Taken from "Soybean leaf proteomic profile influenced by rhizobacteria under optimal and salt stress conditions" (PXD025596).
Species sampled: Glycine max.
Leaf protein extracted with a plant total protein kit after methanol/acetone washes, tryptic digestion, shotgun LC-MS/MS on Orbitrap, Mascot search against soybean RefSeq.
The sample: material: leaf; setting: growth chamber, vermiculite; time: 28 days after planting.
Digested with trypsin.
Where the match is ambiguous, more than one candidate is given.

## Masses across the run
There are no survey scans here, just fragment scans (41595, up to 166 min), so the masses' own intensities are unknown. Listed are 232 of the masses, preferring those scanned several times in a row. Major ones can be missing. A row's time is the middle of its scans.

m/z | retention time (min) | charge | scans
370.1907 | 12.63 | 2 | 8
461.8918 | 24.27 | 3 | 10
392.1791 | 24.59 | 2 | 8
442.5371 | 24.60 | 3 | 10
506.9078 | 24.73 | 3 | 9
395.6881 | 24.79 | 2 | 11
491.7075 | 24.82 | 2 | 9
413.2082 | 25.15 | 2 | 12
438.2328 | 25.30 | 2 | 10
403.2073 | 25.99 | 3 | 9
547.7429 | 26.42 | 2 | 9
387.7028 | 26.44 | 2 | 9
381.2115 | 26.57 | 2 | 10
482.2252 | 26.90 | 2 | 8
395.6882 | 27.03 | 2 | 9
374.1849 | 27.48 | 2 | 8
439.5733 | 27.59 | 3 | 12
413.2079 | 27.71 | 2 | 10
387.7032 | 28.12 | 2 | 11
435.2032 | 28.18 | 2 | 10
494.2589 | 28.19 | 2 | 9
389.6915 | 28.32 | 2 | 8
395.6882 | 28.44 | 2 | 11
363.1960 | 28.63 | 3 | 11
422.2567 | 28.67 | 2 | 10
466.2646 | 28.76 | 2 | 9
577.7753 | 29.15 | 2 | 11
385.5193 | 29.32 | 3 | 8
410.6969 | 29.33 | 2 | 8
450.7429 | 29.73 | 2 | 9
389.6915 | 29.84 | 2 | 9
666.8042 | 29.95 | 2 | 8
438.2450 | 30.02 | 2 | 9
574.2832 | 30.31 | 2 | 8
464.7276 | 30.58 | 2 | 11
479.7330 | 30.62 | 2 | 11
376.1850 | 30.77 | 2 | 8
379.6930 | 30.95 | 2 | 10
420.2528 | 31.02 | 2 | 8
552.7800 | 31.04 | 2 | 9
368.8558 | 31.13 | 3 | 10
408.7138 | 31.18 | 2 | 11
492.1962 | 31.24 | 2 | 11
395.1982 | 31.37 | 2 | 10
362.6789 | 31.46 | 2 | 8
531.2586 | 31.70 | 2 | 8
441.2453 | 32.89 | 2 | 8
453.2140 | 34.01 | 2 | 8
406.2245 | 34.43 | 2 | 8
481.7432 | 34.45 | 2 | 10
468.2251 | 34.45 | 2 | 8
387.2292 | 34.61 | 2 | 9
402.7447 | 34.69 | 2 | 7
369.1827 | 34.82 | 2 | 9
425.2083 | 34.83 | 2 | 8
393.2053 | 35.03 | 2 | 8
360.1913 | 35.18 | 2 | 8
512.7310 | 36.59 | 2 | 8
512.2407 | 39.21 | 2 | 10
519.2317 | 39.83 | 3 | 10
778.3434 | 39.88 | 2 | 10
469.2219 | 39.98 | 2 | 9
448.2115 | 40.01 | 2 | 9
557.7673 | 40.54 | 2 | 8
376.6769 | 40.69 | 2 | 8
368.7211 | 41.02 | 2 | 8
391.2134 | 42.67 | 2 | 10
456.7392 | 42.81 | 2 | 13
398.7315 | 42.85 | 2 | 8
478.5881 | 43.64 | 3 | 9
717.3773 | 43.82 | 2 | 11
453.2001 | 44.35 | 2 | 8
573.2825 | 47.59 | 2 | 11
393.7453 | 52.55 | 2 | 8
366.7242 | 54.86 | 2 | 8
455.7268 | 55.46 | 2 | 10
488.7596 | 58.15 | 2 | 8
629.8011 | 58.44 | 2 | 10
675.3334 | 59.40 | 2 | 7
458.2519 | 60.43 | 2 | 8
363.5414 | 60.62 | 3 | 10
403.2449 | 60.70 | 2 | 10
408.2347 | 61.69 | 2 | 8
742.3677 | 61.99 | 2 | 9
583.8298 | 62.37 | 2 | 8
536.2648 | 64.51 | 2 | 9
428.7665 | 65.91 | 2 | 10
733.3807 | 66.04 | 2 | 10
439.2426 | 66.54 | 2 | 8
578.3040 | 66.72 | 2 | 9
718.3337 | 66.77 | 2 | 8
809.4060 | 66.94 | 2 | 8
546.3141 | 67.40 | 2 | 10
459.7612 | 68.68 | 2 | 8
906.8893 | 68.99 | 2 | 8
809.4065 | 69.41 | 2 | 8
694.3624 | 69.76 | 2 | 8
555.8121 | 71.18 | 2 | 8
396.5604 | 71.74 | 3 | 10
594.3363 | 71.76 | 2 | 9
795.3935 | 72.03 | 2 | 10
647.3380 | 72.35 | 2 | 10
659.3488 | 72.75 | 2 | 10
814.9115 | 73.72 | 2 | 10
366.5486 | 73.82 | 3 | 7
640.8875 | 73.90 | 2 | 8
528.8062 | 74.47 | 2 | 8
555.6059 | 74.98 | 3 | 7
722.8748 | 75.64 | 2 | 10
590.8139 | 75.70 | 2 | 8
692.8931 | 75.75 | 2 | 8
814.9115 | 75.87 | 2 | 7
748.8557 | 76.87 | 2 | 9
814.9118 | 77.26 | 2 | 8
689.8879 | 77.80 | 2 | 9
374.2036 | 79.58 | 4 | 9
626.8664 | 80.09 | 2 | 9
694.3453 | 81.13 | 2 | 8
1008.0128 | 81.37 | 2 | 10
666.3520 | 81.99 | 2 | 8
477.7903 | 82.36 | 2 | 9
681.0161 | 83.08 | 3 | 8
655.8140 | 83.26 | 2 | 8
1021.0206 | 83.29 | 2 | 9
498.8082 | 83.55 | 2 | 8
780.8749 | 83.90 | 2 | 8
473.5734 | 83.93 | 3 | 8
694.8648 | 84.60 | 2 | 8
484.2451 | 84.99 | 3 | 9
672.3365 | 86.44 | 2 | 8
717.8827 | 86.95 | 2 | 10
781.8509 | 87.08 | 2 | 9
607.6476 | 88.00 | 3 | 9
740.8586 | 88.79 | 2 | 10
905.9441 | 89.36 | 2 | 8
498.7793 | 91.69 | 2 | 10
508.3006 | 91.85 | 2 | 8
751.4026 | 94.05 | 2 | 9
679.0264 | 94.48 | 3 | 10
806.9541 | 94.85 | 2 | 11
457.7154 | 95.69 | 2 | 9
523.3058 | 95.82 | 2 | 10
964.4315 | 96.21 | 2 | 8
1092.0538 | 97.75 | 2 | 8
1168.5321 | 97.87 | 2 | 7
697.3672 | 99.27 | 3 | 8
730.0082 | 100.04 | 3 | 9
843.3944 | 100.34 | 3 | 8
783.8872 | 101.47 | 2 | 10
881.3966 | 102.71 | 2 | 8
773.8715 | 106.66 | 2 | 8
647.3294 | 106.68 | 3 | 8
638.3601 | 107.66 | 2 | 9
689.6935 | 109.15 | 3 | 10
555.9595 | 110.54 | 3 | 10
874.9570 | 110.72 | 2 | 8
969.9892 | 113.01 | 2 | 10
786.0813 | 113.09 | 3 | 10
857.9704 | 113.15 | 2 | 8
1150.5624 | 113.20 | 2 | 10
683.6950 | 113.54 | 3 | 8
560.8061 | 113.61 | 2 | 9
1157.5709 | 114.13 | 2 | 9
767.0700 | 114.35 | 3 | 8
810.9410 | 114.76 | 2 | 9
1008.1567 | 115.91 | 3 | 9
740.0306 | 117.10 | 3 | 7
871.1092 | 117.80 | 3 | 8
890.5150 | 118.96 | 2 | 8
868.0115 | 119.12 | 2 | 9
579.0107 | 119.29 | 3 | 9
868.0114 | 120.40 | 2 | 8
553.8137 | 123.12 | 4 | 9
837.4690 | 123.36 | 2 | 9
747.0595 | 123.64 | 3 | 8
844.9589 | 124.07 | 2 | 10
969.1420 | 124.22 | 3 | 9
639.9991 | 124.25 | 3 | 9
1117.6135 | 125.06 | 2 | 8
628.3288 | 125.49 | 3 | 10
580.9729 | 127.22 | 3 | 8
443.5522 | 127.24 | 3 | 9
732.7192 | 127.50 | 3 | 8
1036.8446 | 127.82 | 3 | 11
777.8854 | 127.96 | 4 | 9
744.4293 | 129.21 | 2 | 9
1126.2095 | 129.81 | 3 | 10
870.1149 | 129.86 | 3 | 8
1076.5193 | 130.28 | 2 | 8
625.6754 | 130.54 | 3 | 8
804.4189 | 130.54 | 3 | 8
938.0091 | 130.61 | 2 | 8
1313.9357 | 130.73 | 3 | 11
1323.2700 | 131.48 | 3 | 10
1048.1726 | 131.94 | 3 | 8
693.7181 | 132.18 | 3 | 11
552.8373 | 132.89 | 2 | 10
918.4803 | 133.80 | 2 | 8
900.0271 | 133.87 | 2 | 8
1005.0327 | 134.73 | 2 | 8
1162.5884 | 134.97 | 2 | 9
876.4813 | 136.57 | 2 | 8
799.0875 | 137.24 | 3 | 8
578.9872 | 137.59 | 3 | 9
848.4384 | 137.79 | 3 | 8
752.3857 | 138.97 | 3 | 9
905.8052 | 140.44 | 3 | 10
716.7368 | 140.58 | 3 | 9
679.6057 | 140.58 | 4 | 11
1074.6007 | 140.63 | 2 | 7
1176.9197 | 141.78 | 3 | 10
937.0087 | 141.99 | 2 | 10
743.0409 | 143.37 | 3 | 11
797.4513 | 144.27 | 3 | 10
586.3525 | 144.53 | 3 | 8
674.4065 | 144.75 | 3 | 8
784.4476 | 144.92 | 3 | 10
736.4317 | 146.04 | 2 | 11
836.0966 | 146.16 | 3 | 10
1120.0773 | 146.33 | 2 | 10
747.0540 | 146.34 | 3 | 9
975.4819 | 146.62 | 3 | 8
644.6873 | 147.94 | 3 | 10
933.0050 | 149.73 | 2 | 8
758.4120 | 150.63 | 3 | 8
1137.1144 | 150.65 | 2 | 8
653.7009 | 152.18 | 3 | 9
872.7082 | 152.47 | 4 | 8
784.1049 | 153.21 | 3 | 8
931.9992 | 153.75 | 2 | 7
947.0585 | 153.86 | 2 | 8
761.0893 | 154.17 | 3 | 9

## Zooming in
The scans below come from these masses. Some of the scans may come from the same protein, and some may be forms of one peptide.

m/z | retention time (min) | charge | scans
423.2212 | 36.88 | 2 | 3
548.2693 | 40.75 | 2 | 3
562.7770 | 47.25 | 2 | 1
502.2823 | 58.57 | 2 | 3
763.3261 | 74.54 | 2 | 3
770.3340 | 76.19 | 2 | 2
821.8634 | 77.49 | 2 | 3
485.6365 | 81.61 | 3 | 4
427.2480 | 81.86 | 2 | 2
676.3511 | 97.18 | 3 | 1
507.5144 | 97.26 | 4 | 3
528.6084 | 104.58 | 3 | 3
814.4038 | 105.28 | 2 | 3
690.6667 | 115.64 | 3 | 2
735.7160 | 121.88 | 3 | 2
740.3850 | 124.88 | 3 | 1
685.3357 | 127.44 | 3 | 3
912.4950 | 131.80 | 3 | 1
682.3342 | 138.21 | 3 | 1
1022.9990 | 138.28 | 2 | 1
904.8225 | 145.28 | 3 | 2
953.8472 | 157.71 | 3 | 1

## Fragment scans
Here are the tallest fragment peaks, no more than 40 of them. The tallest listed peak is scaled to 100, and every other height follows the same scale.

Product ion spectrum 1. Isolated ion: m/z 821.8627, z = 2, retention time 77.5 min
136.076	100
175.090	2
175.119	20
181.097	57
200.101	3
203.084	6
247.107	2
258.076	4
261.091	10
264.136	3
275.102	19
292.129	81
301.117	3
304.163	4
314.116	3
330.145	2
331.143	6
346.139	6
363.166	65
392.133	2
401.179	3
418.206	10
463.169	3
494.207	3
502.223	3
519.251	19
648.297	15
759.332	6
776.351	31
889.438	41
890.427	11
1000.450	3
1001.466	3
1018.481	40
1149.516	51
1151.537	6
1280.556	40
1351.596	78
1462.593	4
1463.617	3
Candidate peptides:
1) YQAMMELQETNER [almost certain]
From: Malic enzyme (LOC100796117, I1J4J6)
Peak labels: y1 at 175.119, y2 at 304.163, y3 at 418.206, y4 at 519.251, y5 at 648.297, y6 at 776.351, y7 at 889.438, y8 at 1018.481, y9 at 1149.516, y10 at 1280.556, y11 at 1351.596, b2 at 292.129, b3 at 363.166, b4 at 494.207, y3-NH3 at 401.179, y4-NH3 at 502.223, y6-NH3 at 759.332, b2-NH3 at 275.102, b3-NH3 at 346.139, a2 at 264.136, internal AM-CO at 175.090, internal QA at 200.101, internal AM at 203.084, internal ME at 261.091, internal QAM at 331.143, internal MME at 392.133, internal AMME at 463.169, immonium Y at 136.076

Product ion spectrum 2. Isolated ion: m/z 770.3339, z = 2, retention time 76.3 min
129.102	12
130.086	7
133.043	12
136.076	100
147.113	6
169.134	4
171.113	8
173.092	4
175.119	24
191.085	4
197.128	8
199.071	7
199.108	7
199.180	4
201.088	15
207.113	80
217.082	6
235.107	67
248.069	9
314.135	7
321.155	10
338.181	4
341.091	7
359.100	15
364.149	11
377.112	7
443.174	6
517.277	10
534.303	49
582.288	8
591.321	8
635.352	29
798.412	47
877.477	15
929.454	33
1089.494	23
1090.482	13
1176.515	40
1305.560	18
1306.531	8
Candidate peptides:
1) YAESC(+57.02)MYTPVYR [almost certain]
From: a variant or close relative of Malic enzyme (LOC100796117, I1J4J6)
Peak labels: y1 at 175.119, y2 at 338.181, y4 at 534.303, y5 at 635.352, y6 at 798.412, y7 at 929.454, y8 at 1089.494, y9 at 1176.515, y10 at 1305.560, b2 at 235.107, b3 at 364.149, y2-NH3 at 321.155, y4-NH3 at 517.277, a2 at 207.113, internal PV-CO at 169.134, internal TP-CO at 171.113, internal AE-CO at 173.092, internal PV at 197.128, internal ES-H2O at 199.071, internal TP at 199.108, internal AE at 201.088, internal ES at 217.082, internal SC(+57.02) at 248.069, internal ESC(+57.02)-H2O at 359.100, internal ESC(+57.02) at 377.112, immonium C(cam) at 133.043, immonium Y at 136.076

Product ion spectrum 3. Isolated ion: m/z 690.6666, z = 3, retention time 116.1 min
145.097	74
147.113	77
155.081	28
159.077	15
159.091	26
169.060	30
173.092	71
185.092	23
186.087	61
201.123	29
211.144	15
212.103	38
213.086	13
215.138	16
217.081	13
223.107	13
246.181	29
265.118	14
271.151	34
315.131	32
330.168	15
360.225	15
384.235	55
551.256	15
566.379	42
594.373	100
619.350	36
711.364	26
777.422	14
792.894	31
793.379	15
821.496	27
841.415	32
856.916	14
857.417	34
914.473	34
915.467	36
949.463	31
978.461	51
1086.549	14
Candidate peptides:
1) ATGQEYSELLHEFM(+15.99)TAVK [highly likely]
From: Malic enzyme (LOC100796117, I1J4J6)
Peak labels: y1 at 147.113, y2 at 246.181, y7 at 841.415, y8 at 978.461, y14(2+) at 856.916, y16(2+) at 949.463, b2 at 173.092, y4-NH3(2+) at 201.123, y8-CH4SO at 914.473, b2-H2O at 155.081, b3-H2O at 212.103, a2 at 145.097, internal GQE at 315.131, internal SEL at 330.168

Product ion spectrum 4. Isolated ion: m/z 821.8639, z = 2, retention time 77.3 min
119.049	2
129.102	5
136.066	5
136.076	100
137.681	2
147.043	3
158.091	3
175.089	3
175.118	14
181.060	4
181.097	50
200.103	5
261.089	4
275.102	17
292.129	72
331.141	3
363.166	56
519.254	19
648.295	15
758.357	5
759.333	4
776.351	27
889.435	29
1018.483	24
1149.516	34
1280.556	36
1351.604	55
The same precursor as scan 1 and at about the same time. Recurring here: that scan's y4, y5, y6, y7, y8, y9, y10 and y11.
Candidate peptides:
1) YQAMMELQETNER [almost certain]
From: Malic enzyme (LOC100796117, I1J4J6)
Peak labels: y1 at 175.118, y4 at 519.254, y5 at 648.295, y6 at 776.351, y7 at 889.435, y8 at 1018.483, y9 at 1149.516, y10 at 1280.556, y11 at 1351.604, b2 at 292.129, b3 at 363.166, y1-NH3 at 158.091, b2-NH3 at 275.102, internal QA at 200.103, internal ME at 261.089, internal QAM at 331.141, immonium Y at 136.076

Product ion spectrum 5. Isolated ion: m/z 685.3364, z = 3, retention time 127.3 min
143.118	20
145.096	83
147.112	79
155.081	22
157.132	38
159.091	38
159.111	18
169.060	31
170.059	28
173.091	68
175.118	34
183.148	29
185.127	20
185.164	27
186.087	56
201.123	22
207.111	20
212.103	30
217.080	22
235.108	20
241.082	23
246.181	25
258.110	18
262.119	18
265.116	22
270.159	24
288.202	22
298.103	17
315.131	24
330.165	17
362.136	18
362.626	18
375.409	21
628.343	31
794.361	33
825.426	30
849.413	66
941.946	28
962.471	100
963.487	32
Relative to scan 3, this peptide measures about 15.99 Da lighter. Recurring here: that scan's b2, y1 and y2. Shifted by that mass: scan 3's y8 to 962.471.
Candidate peptides:
1) ATGQEYSELLHEFMTAVK [highly likely]
From: Malic enzyme (LOC100796117, I1J4J6)
Peak labels: y1 at 147.112, y2 at 246.181, y3(2+) at 159.111, y8 at 962.471, b2 at 173.091, y4-NH3(2+) at 201.123, b2-H2O at 155.081, b3-H2O at 212.103, a2 at 145.096, internal GQE at 315.131, internal SEL at 330.165

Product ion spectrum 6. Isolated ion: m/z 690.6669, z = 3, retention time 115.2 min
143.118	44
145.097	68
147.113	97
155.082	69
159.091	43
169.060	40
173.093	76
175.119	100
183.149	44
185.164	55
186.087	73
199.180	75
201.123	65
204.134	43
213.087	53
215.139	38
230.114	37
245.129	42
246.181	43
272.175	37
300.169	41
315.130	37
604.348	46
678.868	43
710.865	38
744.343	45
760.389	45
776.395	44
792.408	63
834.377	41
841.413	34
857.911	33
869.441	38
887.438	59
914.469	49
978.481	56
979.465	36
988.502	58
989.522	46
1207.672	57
Same precursor as scan 3. Shared peaks include that scan's b2, y1, y2, y7 and y8.
Candidate peptides:
1) ATGQEYSELLHEFM(+15.99)TAVK [highly likely]
From: Malic enzyme (LOC100796117, I1J4J6)
Peak labels: y1 at 147.113, y2 at 246.181, y7 at 841.413, y8 at 978.481, y12(2+) at 710.865, b2 at 173.093, b3 at 230.114, y4-NH3(2+) at 201.123, y8-CH4SO at 914.469, b2-H2O at 155.082, b13-H2O(2+) at 744.343, a2 at 145.097, internal GQE at 315.130

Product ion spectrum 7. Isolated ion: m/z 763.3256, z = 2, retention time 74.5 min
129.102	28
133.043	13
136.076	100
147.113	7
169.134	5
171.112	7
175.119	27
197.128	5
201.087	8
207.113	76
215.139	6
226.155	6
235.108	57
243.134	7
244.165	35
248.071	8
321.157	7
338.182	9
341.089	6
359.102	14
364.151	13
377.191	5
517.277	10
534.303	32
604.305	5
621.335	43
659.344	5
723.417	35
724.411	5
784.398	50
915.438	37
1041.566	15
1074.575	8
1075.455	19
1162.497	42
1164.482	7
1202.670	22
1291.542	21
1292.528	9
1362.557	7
Candidate peptides:
1) YAESC(+57.02)MYSPVYR [almost certain]
From: Malic enzyme (LOC100796117, I1J4J6)
Peak labels: y1 at 175.119, y2 at 338.182, y4 at 534.303, y5 at 621.335, y6 at 784.398, y7 at 915.438, y9 at 1162.497, y10 at 1291.542, b2 at 235.108, b3 at 364.151, y2-NH3 at 321.157, y4-NH3 at 517.277, y5-NH3 at 604.305, a2 at 207.113, internal PV-CO at 169.134, internal PV at 197.128, internal AE at 201.087, internal SC(+57.02) at 248.071, immonium C(cam) at 133.043, immonium Y at 136.076

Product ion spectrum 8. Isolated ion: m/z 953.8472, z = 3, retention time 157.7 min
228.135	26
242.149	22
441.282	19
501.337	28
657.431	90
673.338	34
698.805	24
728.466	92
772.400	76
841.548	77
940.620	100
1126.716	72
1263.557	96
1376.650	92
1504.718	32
Candidate peptides:
1) YGTTHLVFNDDIQGTASVVLAGVVAALK [highly likely]
From: Malic enzyme (LOC100796117, I1J4J6)
Peak labels: y5 at 501.337, y7 at 657.431, y8 at 728.466, y9 at 841.548, y10 at 940.620, y12 at 1126.716, b6 at 673.338, b7 at 772.400, b11 at 1263.557, b12 at 1376.650, b13 at 1504.718, internal AGV at 228.135, internal IQ at 242.149

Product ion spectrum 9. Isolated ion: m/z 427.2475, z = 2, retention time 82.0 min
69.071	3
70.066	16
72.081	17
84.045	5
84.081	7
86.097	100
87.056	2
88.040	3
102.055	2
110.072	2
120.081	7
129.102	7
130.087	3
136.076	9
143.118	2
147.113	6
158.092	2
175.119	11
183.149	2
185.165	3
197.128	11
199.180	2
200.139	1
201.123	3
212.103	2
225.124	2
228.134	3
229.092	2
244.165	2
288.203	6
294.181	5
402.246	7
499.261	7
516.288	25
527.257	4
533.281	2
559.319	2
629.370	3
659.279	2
Candidate peptides:
1) (-17.03)-QLINNIR [almost certain]
From: Malic enzyme (LOC100796117, I1J4J6)
Peak labels: y1 at 175.119, y2 at 288.203, y3 at 402.246, y4 at 516.288, y5 at 629.370, b2 at 225.124, y1-NH3 at 158.092, y4-NH3 at 499.261, a1 at 84.045, a2 at 197.128, internal IN-CO at 200.139, internal IN at 228.134, internal NN at 229.092, immonium L/I at 86.097, immonium N at 87.056

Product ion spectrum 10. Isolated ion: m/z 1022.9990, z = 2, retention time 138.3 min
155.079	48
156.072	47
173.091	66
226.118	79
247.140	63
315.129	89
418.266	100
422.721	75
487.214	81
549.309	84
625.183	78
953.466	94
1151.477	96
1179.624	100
Candidate peptides:
1) ATGQEYSELLQEFMTAVK [highly likely]
From: a variant or close relative of Malic enzyme (LOC100796117, I1J4J6)
Peak labels: y4 at 418.266, y5 at 549.309, y8 at 953.466, y10 at 1179.624, b2 at 173.091, b5 at 487.214, b2-H2O at 155.079, internal GQE at 315.129

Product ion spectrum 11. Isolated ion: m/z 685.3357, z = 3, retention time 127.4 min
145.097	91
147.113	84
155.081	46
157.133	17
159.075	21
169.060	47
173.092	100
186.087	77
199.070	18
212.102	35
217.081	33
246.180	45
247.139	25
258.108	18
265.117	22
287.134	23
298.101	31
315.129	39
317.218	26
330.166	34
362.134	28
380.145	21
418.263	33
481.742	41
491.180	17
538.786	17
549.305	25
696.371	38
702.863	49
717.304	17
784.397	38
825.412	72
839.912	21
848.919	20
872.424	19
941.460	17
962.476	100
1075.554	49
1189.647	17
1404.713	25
The same precursor as scan 5 and at about the same time. Recurring here: that scan's b2, y1, y2 and y8.
Candidate peptides:
1) ATGQEYSELLHEFMTAVK [almost certain]
From: Malic enzyme (LOC100796117, I1J4J6)
Peak labels: y1 at 147.113, y2 at 246.180, y3 at 317.218, y4 at 418.263, y5 at 549.305, y6 at 696.371, y7 at 825.412, y8 at 962.476, y8(2+) at 481.742, y9 at 1075.554, y12 at 1404.713, y12(2+) at 702.863, y13(2+) at 784.397, y14(2+) at 848.919, y16(2+) at 941.460, b2 at 173.092, y14-H2O(2+) at 839.912, b2-H2O at 155.081, b3-H2O at 212.102, a2 at 145.097, internal TG at 159.075, internal GQ at 186.087, internal SE-H2O at 199.070, internal SE at 217.081, internal QE at 258.108, internal TGQ at 287.134, internal GQE at 315.129, internal SEL at 330.166, internal EYS-H2O at 362.134, internal EYS at 380.145

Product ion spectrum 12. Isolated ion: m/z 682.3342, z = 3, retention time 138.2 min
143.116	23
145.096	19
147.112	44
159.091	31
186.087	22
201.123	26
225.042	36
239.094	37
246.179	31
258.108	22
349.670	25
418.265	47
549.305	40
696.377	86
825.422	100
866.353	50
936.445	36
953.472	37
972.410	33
Same neutral mass as scan 10, at another charge and at about the same time. Shared peaks include scan 10's y4, y5 and y8.
Candidate peptides:
1) ATGQEYSELLQEFMTAVK [highly likely]
From: a variant or close relative of Malic enzyme (LOC100796117, I1J4J6)
Peak labels: y1 at 147.112, y2 at 246.179, y4 at 418.265, y5 at 549.305, y6 at 696.377, y7 at 825.422, y8 at 953.472, b8 at 866.353, y4-NH3(2+) at 201.123, y8-NH3 at 936.445, a2 at 145.096, internal GQ at 186.087, internal QE at 258.108

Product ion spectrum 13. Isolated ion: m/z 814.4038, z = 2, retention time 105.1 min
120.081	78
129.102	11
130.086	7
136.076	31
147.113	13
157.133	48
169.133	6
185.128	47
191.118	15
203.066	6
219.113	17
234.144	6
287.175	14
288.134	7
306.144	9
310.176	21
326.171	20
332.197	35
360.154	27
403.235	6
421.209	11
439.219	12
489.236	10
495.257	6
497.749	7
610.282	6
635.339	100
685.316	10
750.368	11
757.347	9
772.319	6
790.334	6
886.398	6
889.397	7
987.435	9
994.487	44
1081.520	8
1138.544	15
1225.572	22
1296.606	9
Candidate peptides:
1) AIFASGSPFDPVEYK [almost certain]
From: Malic enzyme (LOC100796117, I1J4J6)
Peak labels: y1 at 147.113, y2 at 310.176, y3 at 439.219, y5 at 635.339, y6 at 750.368, y8 at 994.487, y8(2+) at 497.749, y9 at 1081.520, y10 at 1138.544, y11 at 1225.572, y12 at 1296.606, b2 at 185.128, b3 at 332.197, b4 at 403.235, y1-H2O at 129.102, y1-NH3 at 130.086, y3-H2O at 421.209, y8-NH3(2+) at 489.236, a2 at 157.133, internal FA-CO at 191.118, internal FA at 219.113, internal FAS-H2O at 288.134, internal FAS at 306.144, internal PVE at 326.171, internal PFD at 360.154, internal PFDPVE at 685.316, immonium F at 120.081, immonium Y at 136.076
Probable second peptide in the scan: AWYHTMVSDSDYTEFDNFSK, charge 3, m/z 815.01; its peaks: y2 at 234.144, y4 at 495.257, y5 at 610.282, y6 at 757.347, b6 at 790.334, y7 at 886.398, b7 at 889.397, y8 at 987.435

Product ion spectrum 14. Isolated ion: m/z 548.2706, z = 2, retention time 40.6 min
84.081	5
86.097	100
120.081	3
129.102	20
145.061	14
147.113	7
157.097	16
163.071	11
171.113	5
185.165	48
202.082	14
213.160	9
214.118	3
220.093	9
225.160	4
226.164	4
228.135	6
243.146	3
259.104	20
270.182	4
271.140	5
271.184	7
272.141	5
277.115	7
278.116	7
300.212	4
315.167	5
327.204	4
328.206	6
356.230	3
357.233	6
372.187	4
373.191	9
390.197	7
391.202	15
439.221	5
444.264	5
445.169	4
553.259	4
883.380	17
Candidate peptides:
1) LVSNENYEK [almost certain]
From: Malic enzyme (LOC100796117, I1J4J6)
Peak labels: y1 at 147.113, y3 at 439.221, y4 at 553.259, y7 at 883.380, b2 at 213.160, y1-H2O at 129.102, a2 at 185.165, internal SN at 202.082, internal NY at 278.116, internal SNEN at 445.169, immonium K-NH3 at 84.081, immonium L/I at 86.097

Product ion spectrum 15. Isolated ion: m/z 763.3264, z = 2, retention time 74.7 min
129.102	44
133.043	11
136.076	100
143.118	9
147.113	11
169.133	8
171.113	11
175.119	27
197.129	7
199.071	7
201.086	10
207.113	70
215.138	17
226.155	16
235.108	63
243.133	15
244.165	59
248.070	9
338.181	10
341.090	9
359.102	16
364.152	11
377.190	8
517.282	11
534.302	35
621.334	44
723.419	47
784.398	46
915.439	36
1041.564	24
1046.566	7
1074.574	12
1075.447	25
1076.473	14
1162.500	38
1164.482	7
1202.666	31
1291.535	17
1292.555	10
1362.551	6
The same precursor as scan 7 and at about the same time. Shared peaks include scan 7's y1, y2, y4, y5, y6, y7, y9 and y10.
Candidate peptides:
1) YAESC(+57.02)MYSPVYR [almost certain]
From: Malic enzyme (LOC100796117, I1J4J6)
Peak labels: y1 at 175.119, y2 at 338.181, y4 at 534.302, y5 at 621.334, y6 at 784.398, y7 at 915.439, y9 at 1162.500, y10 at 1291.535, b2 at 235.108, b3 at 364.152, a2 at 207.113, internal PV-CO at 169.133, internal PV at 197.129, internal AE at 201.086, internal SC(+57.02) at 248.070, immonium C(cam) at 133.043, immonium Y at 136.076

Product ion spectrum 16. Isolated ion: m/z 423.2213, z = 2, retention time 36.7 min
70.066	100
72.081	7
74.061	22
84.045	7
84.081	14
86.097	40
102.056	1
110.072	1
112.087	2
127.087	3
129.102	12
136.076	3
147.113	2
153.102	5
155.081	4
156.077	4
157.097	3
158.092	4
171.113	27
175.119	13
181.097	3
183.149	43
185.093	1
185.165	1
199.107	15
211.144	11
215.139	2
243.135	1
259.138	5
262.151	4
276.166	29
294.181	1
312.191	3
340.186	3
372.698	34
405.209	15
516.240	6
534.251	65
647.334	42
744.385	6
Candidate peptides:
1) TPIEETR [almost certain]
From: Malic enzyme (LOC100796117, I1J4J6)
Peak labels: y1 at 175.119, y2 at 276.166, y3 at 405.209, y4 at 534.251, y5 at 647.334, y6 at 744.385, y6(2+) at 372.698, b2 at 199.107, b3 at 312.191, y1-NH3 at 158.092, y2-NH3 at 259.138, y4-H2O at 516.240, b2-H2O at 181.097, b3-H2O at 294.181, a1 at 74.061, a2 at 171.113, internal PI-CO at 183.149, internal PI at 211.144, internal IE-CO at 215.139, internal IE at 243.135, internal PIE at 340.186, immonium P at 70.066, immonium E-H2O at 84.045, immonium L/I at 86.097, immonium E at 102.056, immonium R-NH3 at 112.087

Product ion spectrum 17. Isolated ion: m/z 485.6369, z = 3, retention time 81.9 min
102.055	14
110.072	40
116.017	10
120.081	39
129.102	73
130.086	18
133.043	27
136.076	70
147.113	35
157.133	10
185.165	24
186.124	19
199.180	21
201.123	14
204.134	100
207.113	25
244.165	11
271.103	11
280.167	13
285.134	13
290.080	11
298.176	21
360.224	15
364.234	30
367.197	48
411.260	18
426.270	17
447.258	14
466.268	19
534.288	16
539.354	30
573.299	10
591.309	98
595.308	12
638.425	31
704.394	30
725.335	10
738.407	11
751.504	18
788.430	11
Candidate peptides:
1) VIKPTVLIGSSGVGK [almost certain]
From: Malic enzyme (LOC100796117, I1J4J6)
Peak labels: y1 at 147.113, y2 at 204.134, y4 at 360.224, y5 at 447.258, y6 at 534.288, y7 at 591.309, y8 at 704.394, b5 at 539.354, b6 at 638.425, b7 at 751.504, y1-H2O at 129.102, y1-NH3 at 130.086, y2-H2O at 186.124, y7-H2O at 573.299, a2 at 185.165, internal TV at 201.123, internal PTV-H2O at 280.167, internal PTV at 298.176, internal PTVL at 411.260, internal KPTV at 426.270
Probable second peptide in the scan: LIHFSTC(+57.02)EVYGK, charge 3, m/z 485.24; its peaks: b3 at 364.234, y3 at 367.197, y4 at 466.268, y5 at 595.308

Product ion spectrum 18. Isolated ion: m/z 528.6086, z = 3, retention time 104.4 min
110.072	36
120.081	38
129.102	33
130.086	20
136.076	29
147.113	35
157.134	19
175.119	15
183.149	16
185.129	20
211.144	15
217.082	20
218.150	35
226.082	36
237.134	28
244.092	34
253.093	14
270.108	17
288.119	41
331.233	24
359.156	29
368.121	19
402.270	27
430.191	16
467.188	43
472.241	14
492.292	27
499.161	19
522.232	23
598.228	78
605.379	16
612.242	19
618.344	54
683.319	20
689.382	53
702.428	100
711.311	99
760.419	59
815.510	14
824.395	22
Candidate peptides:
1) VHDDMLLAASEALAK [almost certain]
From: Malic enzyme (LOC100796117, I1J4J6)
Peak labels: y1 at 147.113, y2 at 218.150, y3 at 331.233, y4 at 402.270, y6 at 618.344, y7 at 689.382, y8 at 760.419, b2 at 237.134, b4 at 467.188, b5 at 598.228, b6 at 711.311, b7 at 824.395, y1-H2O at 129.102, y1-NH3 at 130.086, a6 at 683.319, internal LA-CO at 157.134, internal LA at 185.129, internal SE at 217.082, internal HD at 253.093, internal ASE-H2O at 270.108, internal ASE at 288.119, internal AASE at 359.156, internal HDD at 368.121, internal HDDM at 499.161, immonium H at 110.072

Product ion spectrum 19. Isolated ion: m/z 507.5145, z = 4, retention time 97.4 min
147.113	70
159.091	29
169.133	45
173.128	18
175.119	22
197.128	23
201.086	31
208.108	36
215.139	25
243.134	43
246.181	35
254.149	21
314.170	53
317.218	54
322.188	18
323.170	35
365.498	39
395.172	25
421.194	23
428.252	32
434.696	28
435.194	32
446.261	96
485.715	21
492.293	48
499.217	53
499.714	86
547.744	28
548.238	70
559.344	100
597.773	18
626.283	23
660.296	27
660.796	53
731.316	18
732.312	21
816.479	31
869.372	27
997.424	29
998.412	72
Candidate peptides:
1) QPWAHEHEPVGSLLEAVK [highly likely]
From: Malic enzyme (LOC100796117, I1J4J6)
Peak labels: y1 at 147.113, y2 at 246.181, y3 at 317.218, y4 at 446.261, y5 at 559.344, y8 at 816.479, y4-H2O at 428.252, b2-H2O at 208.108, b3-NH3 at 395.172, b6-NH3 at 732.312, b7-NH3 at 869.372, b7-H2O(2+) at 434.696, b8-H2O at 997.424, b8-NH3 at 998.412, b8-H2O(2+) at 499.217, b8-NH3(2+) at 499.714, b9-H2O(2+) at 547.744, b9-NH3(2+) at 548.238, b10-NH3(2+) at 597.773, b11-NH3(2+) at 626.283, internal PV-CO at 169.133, internal PV at 197.128, internal EA at 201.086, internal LE-CO at 215.139, internal LE at 243.134, internal PVG at 254.149, internal LEA at 314.170, immonium W at 159.091

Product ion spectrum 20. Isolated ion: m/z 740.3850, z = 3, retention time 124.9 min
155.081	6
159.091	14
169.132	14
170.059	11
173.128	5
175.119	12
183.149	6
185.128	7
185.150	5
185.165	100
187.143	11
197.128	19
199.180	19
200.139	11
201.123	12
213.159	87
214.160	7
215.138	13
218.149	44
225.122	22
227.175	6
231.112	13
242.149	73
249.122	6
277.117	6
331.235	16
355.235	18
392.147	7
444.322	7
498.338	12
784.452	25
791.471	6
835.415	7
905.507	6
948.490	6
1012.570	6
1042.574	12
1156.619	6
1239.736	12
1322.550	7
Candidate peptides:
1) VLIQFEDFANHNAFELLAK [highly likely]
From: a variant or close relative of Malic enzyme (LOC100796117, I1J4J6)
Peak labels: y2 at 218.149, y3 at 331.235, y4 at 444.322, y7 at 791.471, y8 at 905.507, y9 at 1042.574, y10 at 1156.619, b2 at 213.159, y2-H2O at 200.139, y2-NH3 at 201.123, a2 at 185.165, internal LA at 185.128, internal LI-CO at 199.180, internal LI at 227.175, internal IQ at 242.149, internal FE-CO at 249.122, internal FE at 277.117, internal LIQ at 355.235, internal FED at 392.147

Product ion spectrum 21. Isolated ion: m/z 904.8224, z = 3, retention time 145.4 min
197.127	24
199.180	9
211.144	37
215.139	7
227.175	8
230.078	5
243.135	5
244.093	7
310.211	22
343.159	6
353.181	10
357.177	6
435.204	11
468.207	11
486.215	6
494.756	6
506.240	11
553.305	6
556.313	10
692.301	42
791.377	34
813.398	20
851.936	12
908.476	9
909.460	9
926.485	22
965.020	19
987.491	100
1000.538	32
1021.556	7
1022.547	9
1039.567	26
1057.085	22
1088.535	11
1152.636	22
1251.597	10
Candidate peptides:
1) LLIDNVEELLPIVYTPVVGEAC(+57.02)QK [highly likely]
From: Malic enzyme (LOC100796117, I1J4J6)
Peak labels: y3 at 435.204, y4 at 506.240, y6 at 692.301, y7 at 791.377, y9 at 987.491, y10 at 1088.535, y11 at 1251.597, b2 at 227.175, b8 at 926.485, b9 at 1039.567, b10 at 1152.636, b8-H2O at 908.476, b8-NH3 at 909.460, b9-H2O at 1021.556, b9-NH3 at 1022.547, a2 at 199.180, internal PV at 197.127, internal LP at 211.144, internal EL-CO at 215.139, internal DN at 230.078, internal EL at 243.135, internal PIV at 310.211, internal IDN at 343.159, internal VGEA at 357.177

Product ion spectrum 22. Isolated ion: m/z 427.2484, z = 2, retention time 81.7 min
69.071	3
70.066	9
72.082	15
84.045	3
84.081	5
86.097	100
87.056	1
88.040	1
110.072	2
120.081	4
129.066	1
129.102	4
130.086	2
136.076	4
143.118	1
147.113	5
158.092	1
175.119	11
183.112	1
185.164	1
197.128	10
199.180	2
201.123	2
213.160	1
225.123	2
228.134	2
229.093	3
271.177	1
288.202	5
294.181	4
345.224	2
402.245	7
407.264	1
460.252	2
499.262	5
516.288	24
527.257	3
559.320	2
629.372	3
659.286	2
Same precursor as scan 9 and at about the same time. The peaks in common include scan 9's b2, y1, y2, y3, y4 and y5.
Candidate peptides:
1) (-17.03)-QLINNIR [almost certain]
From: Malic enzyme (LOC100796117, I1J4J6)
Peak labels: y1 at 175.119, y2 at 288.202, y3 at 402.245, y4 at 516.288, y5 at 629.372, b2 at 225.123, y1-NH3 at 158.092, y2-NH3 at 271.177, y4-NH3 at 499.262, a1 at 84.045, a2 at 197.128, internal IN at 228.134, internal NN at 229.093, immonium L/I at 86.097, immonium N at 87.056

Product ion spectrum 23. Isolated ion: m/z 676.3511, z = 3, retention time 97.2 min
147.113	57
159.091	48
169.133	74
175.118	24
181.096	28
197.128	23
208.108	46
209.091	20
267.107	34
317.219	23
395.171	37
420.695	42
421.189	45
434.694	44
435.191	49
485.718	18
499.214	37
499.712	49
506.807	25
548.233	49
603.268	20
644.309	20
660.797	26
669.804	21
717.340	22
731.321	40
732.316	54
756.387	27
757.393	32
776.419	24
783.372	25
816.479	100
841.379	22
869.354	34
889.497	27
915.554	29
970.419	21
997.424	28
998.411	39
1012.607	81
The same neutral mass as scan 19, in a different charge state and at about the same time. The peaks in common include scan 19's y1, y3 and y8.
Candidate peptides:
1) QPWAHEHEPVGSLLEAVK [highly likely]
From: Malic enzyme (LOC100796117, I1J4J6)
Peak labels: y1 at 147.113, y3 at 317.219, y8 at 816.479, y9 at 915.554, y10 at 1012.607, y10(2+) at 506.807, b2-H2O at 208.108, b2-NH3 at 209.091, b3-NH3 at 395.171, b5-NH3 at 603.268, b6-H2O at 731.321, b6-NH3 at 732.316, b7-H2O(2+) at 434.694, b7-NH3(2+) at 435.191, b8-H2O at 997.424, b8-NH3 at 998.411, b8-H2O(2+) at 499.214, b8-NH3(2+) at 499.712, b9-NH3(2+) at 548.233, b12-NH3(2+) at 669.804, internal PV-CO at 169.133, internal PV at 197.128, internal HE at 267.107, immonium W at 159.091

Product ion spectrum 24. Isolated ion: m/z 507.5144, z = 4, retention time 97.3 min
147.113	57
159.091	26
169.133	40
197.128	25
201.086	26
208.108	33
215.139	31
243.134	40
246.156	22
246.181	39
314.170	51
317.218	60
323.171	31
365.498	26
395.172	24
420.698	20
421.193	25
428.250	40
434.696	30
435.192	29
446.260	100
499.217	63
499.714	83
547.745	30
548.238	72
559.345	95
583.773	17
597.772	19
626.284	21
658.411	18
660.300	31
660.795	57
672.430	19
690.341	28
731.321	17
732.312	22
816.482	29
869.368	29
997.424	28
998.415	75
The same precursor as scan 19 and at about the same time. The peaks in common include that scan's y1, y2, y3, y4, y5 and y8.
Candidate peptides:
1) QPWAHEHEPVGSLLEAVK [highly likely]
From: Malic enzyme (LOC100796117, I1J4J6)
Peak labels: y1 at 147.113, y2 at 246.181, y3 at 317.218, y4 at 446.260, y5 at 559.345, y6 at 672.430, y8 at 816.482, y4-H2O at 428.250, b2-H2O at 208.108, b3-NH3 at 395.172, b6-H2O at 731.321, b6-NH3 at 732.312, b7-NH3 at 869.368, b7-H2O(2+) at 434.696, b7-NH3(2+) at 435.192, b8-H2O at 997.424, b8-NH3 at 998.415, b8-H2O(2+) at 499.217, b8-NH3(2+) at 499.714, b9-H2O(2+) at 547.745, b9-NH3(2+) at 548.238, b10-NH3(2+) at 597.772, b11-NH3(2+) at 626.284, internal PV-CO at 169.133, internal PV at 197.128, internal EA at 201.086, internal LE-CO at 215.139, internal LE at 243.134, internal LEA at 314.170, immonium W at 159.091

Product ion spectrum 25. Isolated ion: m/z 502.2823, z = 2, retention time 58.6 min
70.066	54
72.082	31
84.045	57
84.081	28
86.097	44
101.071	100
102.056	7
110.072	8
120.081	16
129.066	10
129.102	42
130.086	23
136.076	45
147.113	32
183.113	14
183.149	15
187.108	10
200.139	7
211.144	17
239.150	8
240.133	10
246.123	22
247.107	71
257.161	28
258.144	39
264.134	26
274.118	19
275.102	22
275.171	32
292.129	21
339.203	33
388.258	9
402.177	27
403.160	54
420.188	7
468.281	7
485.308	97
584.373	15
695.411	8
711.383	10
Candidate peptides:
1) QYQVPLQK [almost certain]
From: Malic enzyme (LOC100796117, I1J4J6)
Peak labels: y1 at 147.113, y2 at 275.171, y3 at 388.258, y4 at 485.308, y5 at 584.373, b2 at 292.129, b3 at 420.188, y1-H2O at 129.102, y1-NH3 at 130.086, y2-H2O at 257.161, y2-NH3 at 258.144, y4-NH3 at 468.281, y6-NH3 at 695.411, b2-H2O at 274.118, b2-NH3 at 275.102, b3-H2O at 402.177, b3-NH3 at 403.160, b6-H2O at 711.383, a1 at 101.071, a2 at 264.134, internal PL-CO at 183.149, internal PL at 211.144, internal PLQ at 339.203, immonium P at 70.066, immonium V at 72.082, immonium Q-NH3 at 84.045, immonium K-NH3 at 84.081, immonium L/I at 86.097, immonium Y at 136.076

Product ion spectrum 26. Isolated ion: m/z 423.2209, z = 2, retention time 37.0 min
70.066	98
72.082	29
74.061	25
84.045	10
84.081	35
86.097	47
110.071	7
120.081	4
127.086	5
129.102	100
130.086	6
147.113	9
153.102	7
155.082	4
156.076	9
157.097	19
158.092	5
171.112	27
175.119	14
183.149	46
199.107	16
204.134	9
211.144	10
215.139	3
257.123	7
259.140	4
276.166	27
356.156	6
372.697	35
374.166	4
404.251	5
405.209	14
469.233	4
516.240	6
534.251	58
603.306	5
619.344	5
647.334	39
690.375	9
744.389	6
Same precursor as scan 16 and at about the same time. The peaks in common include that scan's b2, y1, y2, y3, y4, y5, y6 and y6(2+).
Candidate peptides:
1) TPIEETR [almost certain]
From: Malic enzyme (LOC100796117, I1J4J6)
Peak labels: y1 at 175.119, y2 at 276.166, y3 at 405.209, y4 at 534.251, y5 at 647.334, y6 at 744.389, y6(2+) at 372.697, b2 at 199.107, y1-NH3 at 158.092, y2-NH3 at 259.140, y4-H2O at 516.240, a1 at 74.061, a2 at 171.112, internal PI-CO at 183.149, internal PI at 211.144, immonium P at 70.066, immonium E-H2O at 84.045, immonium L/I at 86.097

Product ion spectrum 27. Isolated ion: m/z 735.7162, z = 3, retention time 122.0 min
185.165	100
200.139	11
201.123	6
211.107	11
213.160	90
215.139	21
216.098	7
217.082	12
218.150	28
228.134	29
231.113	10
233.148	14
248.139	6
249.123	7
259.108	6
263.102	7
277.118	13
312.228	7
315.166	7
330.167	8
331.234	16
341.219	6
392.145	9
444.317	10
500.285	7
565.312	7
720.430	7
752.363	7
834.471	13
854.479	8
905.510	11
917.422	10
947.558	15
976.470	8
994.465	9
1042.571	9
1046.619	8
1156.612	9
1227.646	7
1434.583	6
Candidate peptides:
1) VLVQFEDFANHNAFELLAK [almost certain]
From: Malic enzyme (LOC100796117, I1J4J6)
Peak labels: y2 at 218.150, y3 at 331.234, y4 at 444.317, y6 at 720.430, y8 at 905.510, y9 at 1042.571, y10 at 1156.612, y11 at 1227.646, b2 at 213.160, b3 at 312.228, y2-H2O at 200.139, y2-NH3 at 201.123, a2 at 185.165, internal VQ at 228.134, internal FE-CO at 249.123, internal FE-H2O at 259.108, internal DF at 263.102, internal FE at 277.118, internal LVQ at 341.219, internal FED at 392.145

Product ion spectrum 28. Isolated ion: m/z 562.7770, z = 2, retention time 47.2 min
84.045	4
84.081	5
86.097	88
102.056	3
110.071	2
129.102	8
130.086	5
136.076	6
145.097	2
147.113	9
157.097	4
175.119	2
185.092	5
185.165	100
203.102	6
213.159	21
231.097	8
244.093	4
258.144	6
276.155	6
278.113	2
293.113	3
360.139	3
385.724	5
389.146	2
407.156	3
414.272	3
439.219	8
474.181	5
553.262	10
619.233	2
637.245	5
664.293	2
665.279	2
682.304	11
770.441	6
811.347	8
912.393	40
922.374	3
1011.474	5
Candidate peptides:
1) LVTEENYEK [almost certain]
From: a variant or close relative of Malic enzyme (LOC100796117, I1J4J6)
Peak labels: y1 at 147.113, y2 at 276.155, y3 at 439.219, y4 at 553.262, y5 at 682.304, y6 at 811.347, y7 at 912.393, b2 at 213.159, y1-H2O at 129.102, y1-NH3 at 130.086, y2-H2O at 258.144, y5-H2O at 664.293, y5-NH3 at 665.279, a2 at 185.165, internal TE-CO at 203.102, internal TE at 231.097, internal EN at 244.093, internal NY at 278.113, internal YE at 293.113, internal TEE at 360.139, internal ENY-H2O at 389.146, internal ENY at 407.156, internal TEEN at 474.181, immonium E-H2O at 84.045, immonium K-NH3 at 84.081, immonium L/I at 86.097, immonium E at 102.056, immonium Y at 136.076

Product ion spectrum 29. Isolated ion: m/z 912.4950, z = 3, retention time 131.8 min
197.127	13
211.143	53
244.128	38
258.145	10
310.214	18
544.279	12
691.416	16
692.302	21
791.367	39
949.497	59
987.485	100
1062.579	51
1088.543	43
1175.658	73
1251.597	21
Candidate peptides:
1) LLIDHVEELLPIVYTPVVGEAC(+57.02)QK [highly likely]
From: a variant or close relative of Malic enzyme (LOC100796117, I1J4J6)
Peak labels: y6 at 692.302, y7 at 791.367, y9 at 987.485, y10 at 1088.543, y11 at 1251.597, b6 at 691.416, b8 at 949.497, b9 at 1062.579, b10 at 1175.658, y2-NH3 at 258.145, internal PV at 197.127, internal LP at 211.143, internal PIV at 310.214

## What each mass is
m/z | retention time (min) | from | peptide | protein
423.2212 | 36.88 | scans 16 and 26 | TPIEETR | Malic enzyme (I1J4J6)
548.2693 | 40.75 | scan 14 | LVSNENYEK | Malic enzyme (I1J4J6)
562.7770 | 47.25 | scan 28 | LVTEENYEK | a variant or close relative of Malic enzyme (I1J4J6)
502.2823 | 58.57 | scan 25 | QYQVPLQK | Malic enzyme (I1J4J6)
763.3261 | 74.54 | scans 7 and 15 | YAESC(+57.02)MYSPVYR | Malic enzyme (I1J4J6)
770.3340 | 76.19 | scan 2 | YAESC(+57.02)MYTPVYR | a variant or close relative of Malic enzyme (I1J4J6)
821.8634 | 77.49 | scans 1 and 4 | YQAMMELQETNER | Malic enzyme (I1J4J6)
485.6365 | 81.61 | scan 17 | VIKPTVLIGSSGVGK | Malic enzyme (I1J4J6)
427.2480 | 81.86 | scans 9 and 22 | (-17.03)-QLINNIR | Malic enzyme (I1J4J6)
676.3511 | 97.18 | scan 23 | QPWAHEHEPVGSLLEAVK | Malic enzyme (I1J4J6)
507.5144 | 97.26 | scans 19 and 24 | QPWAHEHEPVGSLLEAVK | Malic enzyme (I1J4J6)
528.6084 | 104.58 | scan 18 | VHDDMLLAASEALAK | Malic enzyme (I1J4J6)
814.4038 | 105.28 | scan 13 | AIFASGSPFDPVEYK | Malic enzyme (I1J4J6)
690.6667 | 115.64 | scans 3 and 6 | ATGQEYSELLHEFM(+15.99)TAVK | Malic enzyme (I1J4J6)
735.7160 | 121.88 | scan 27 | VLVQFEDFANHNAFELLAK | Malic enzyme (I1J4J6)
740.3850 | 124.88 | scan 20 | VLIQFEDFANHNAFELLAK | a variant or close relative of Malic enzyme (I1J4J6)
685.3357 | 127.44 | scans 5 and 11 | ATGQEYSELLHEFMTAVK | Malic enzyme (I1J4J6)
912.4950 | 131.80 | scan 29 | LLIDHVEELLPIVYTPVVGEAC(+57.02)QK | a variant or close relative of Malic enzyme (I1J4J6)
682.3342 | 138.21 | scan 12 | ATGQEYSELLQEFMTAVK | a variant or close relative of Malic enzyme (I1J4J6)
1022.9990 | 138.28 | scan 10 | ATGQEYSELLQEFMTAVK | a variant or close relative of Malic enzyme (I1J4J6)
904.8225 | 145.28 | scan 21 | LLIDNVEELLPIVYTPVVGEAC(+57.02)QK | Malic enzyme (I1J4J6)
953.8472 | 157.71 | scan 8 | YGTTHLVFNDDIQGTASVVLAGVVAALK | Malic enzyme (I1J4J6)

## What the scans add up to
- Scans 1, 2, 3, 4, 5, 6, 7, 8, 9, 10, 11, 12, 13, 14, 15, 16, 17, 18, 19, 20, 21, 22, 23, 24, 25, 26, 27, 28 and 29: 19 peptides of Malic enzyme (LOC100796117, I1J4J6) or of its close relatives.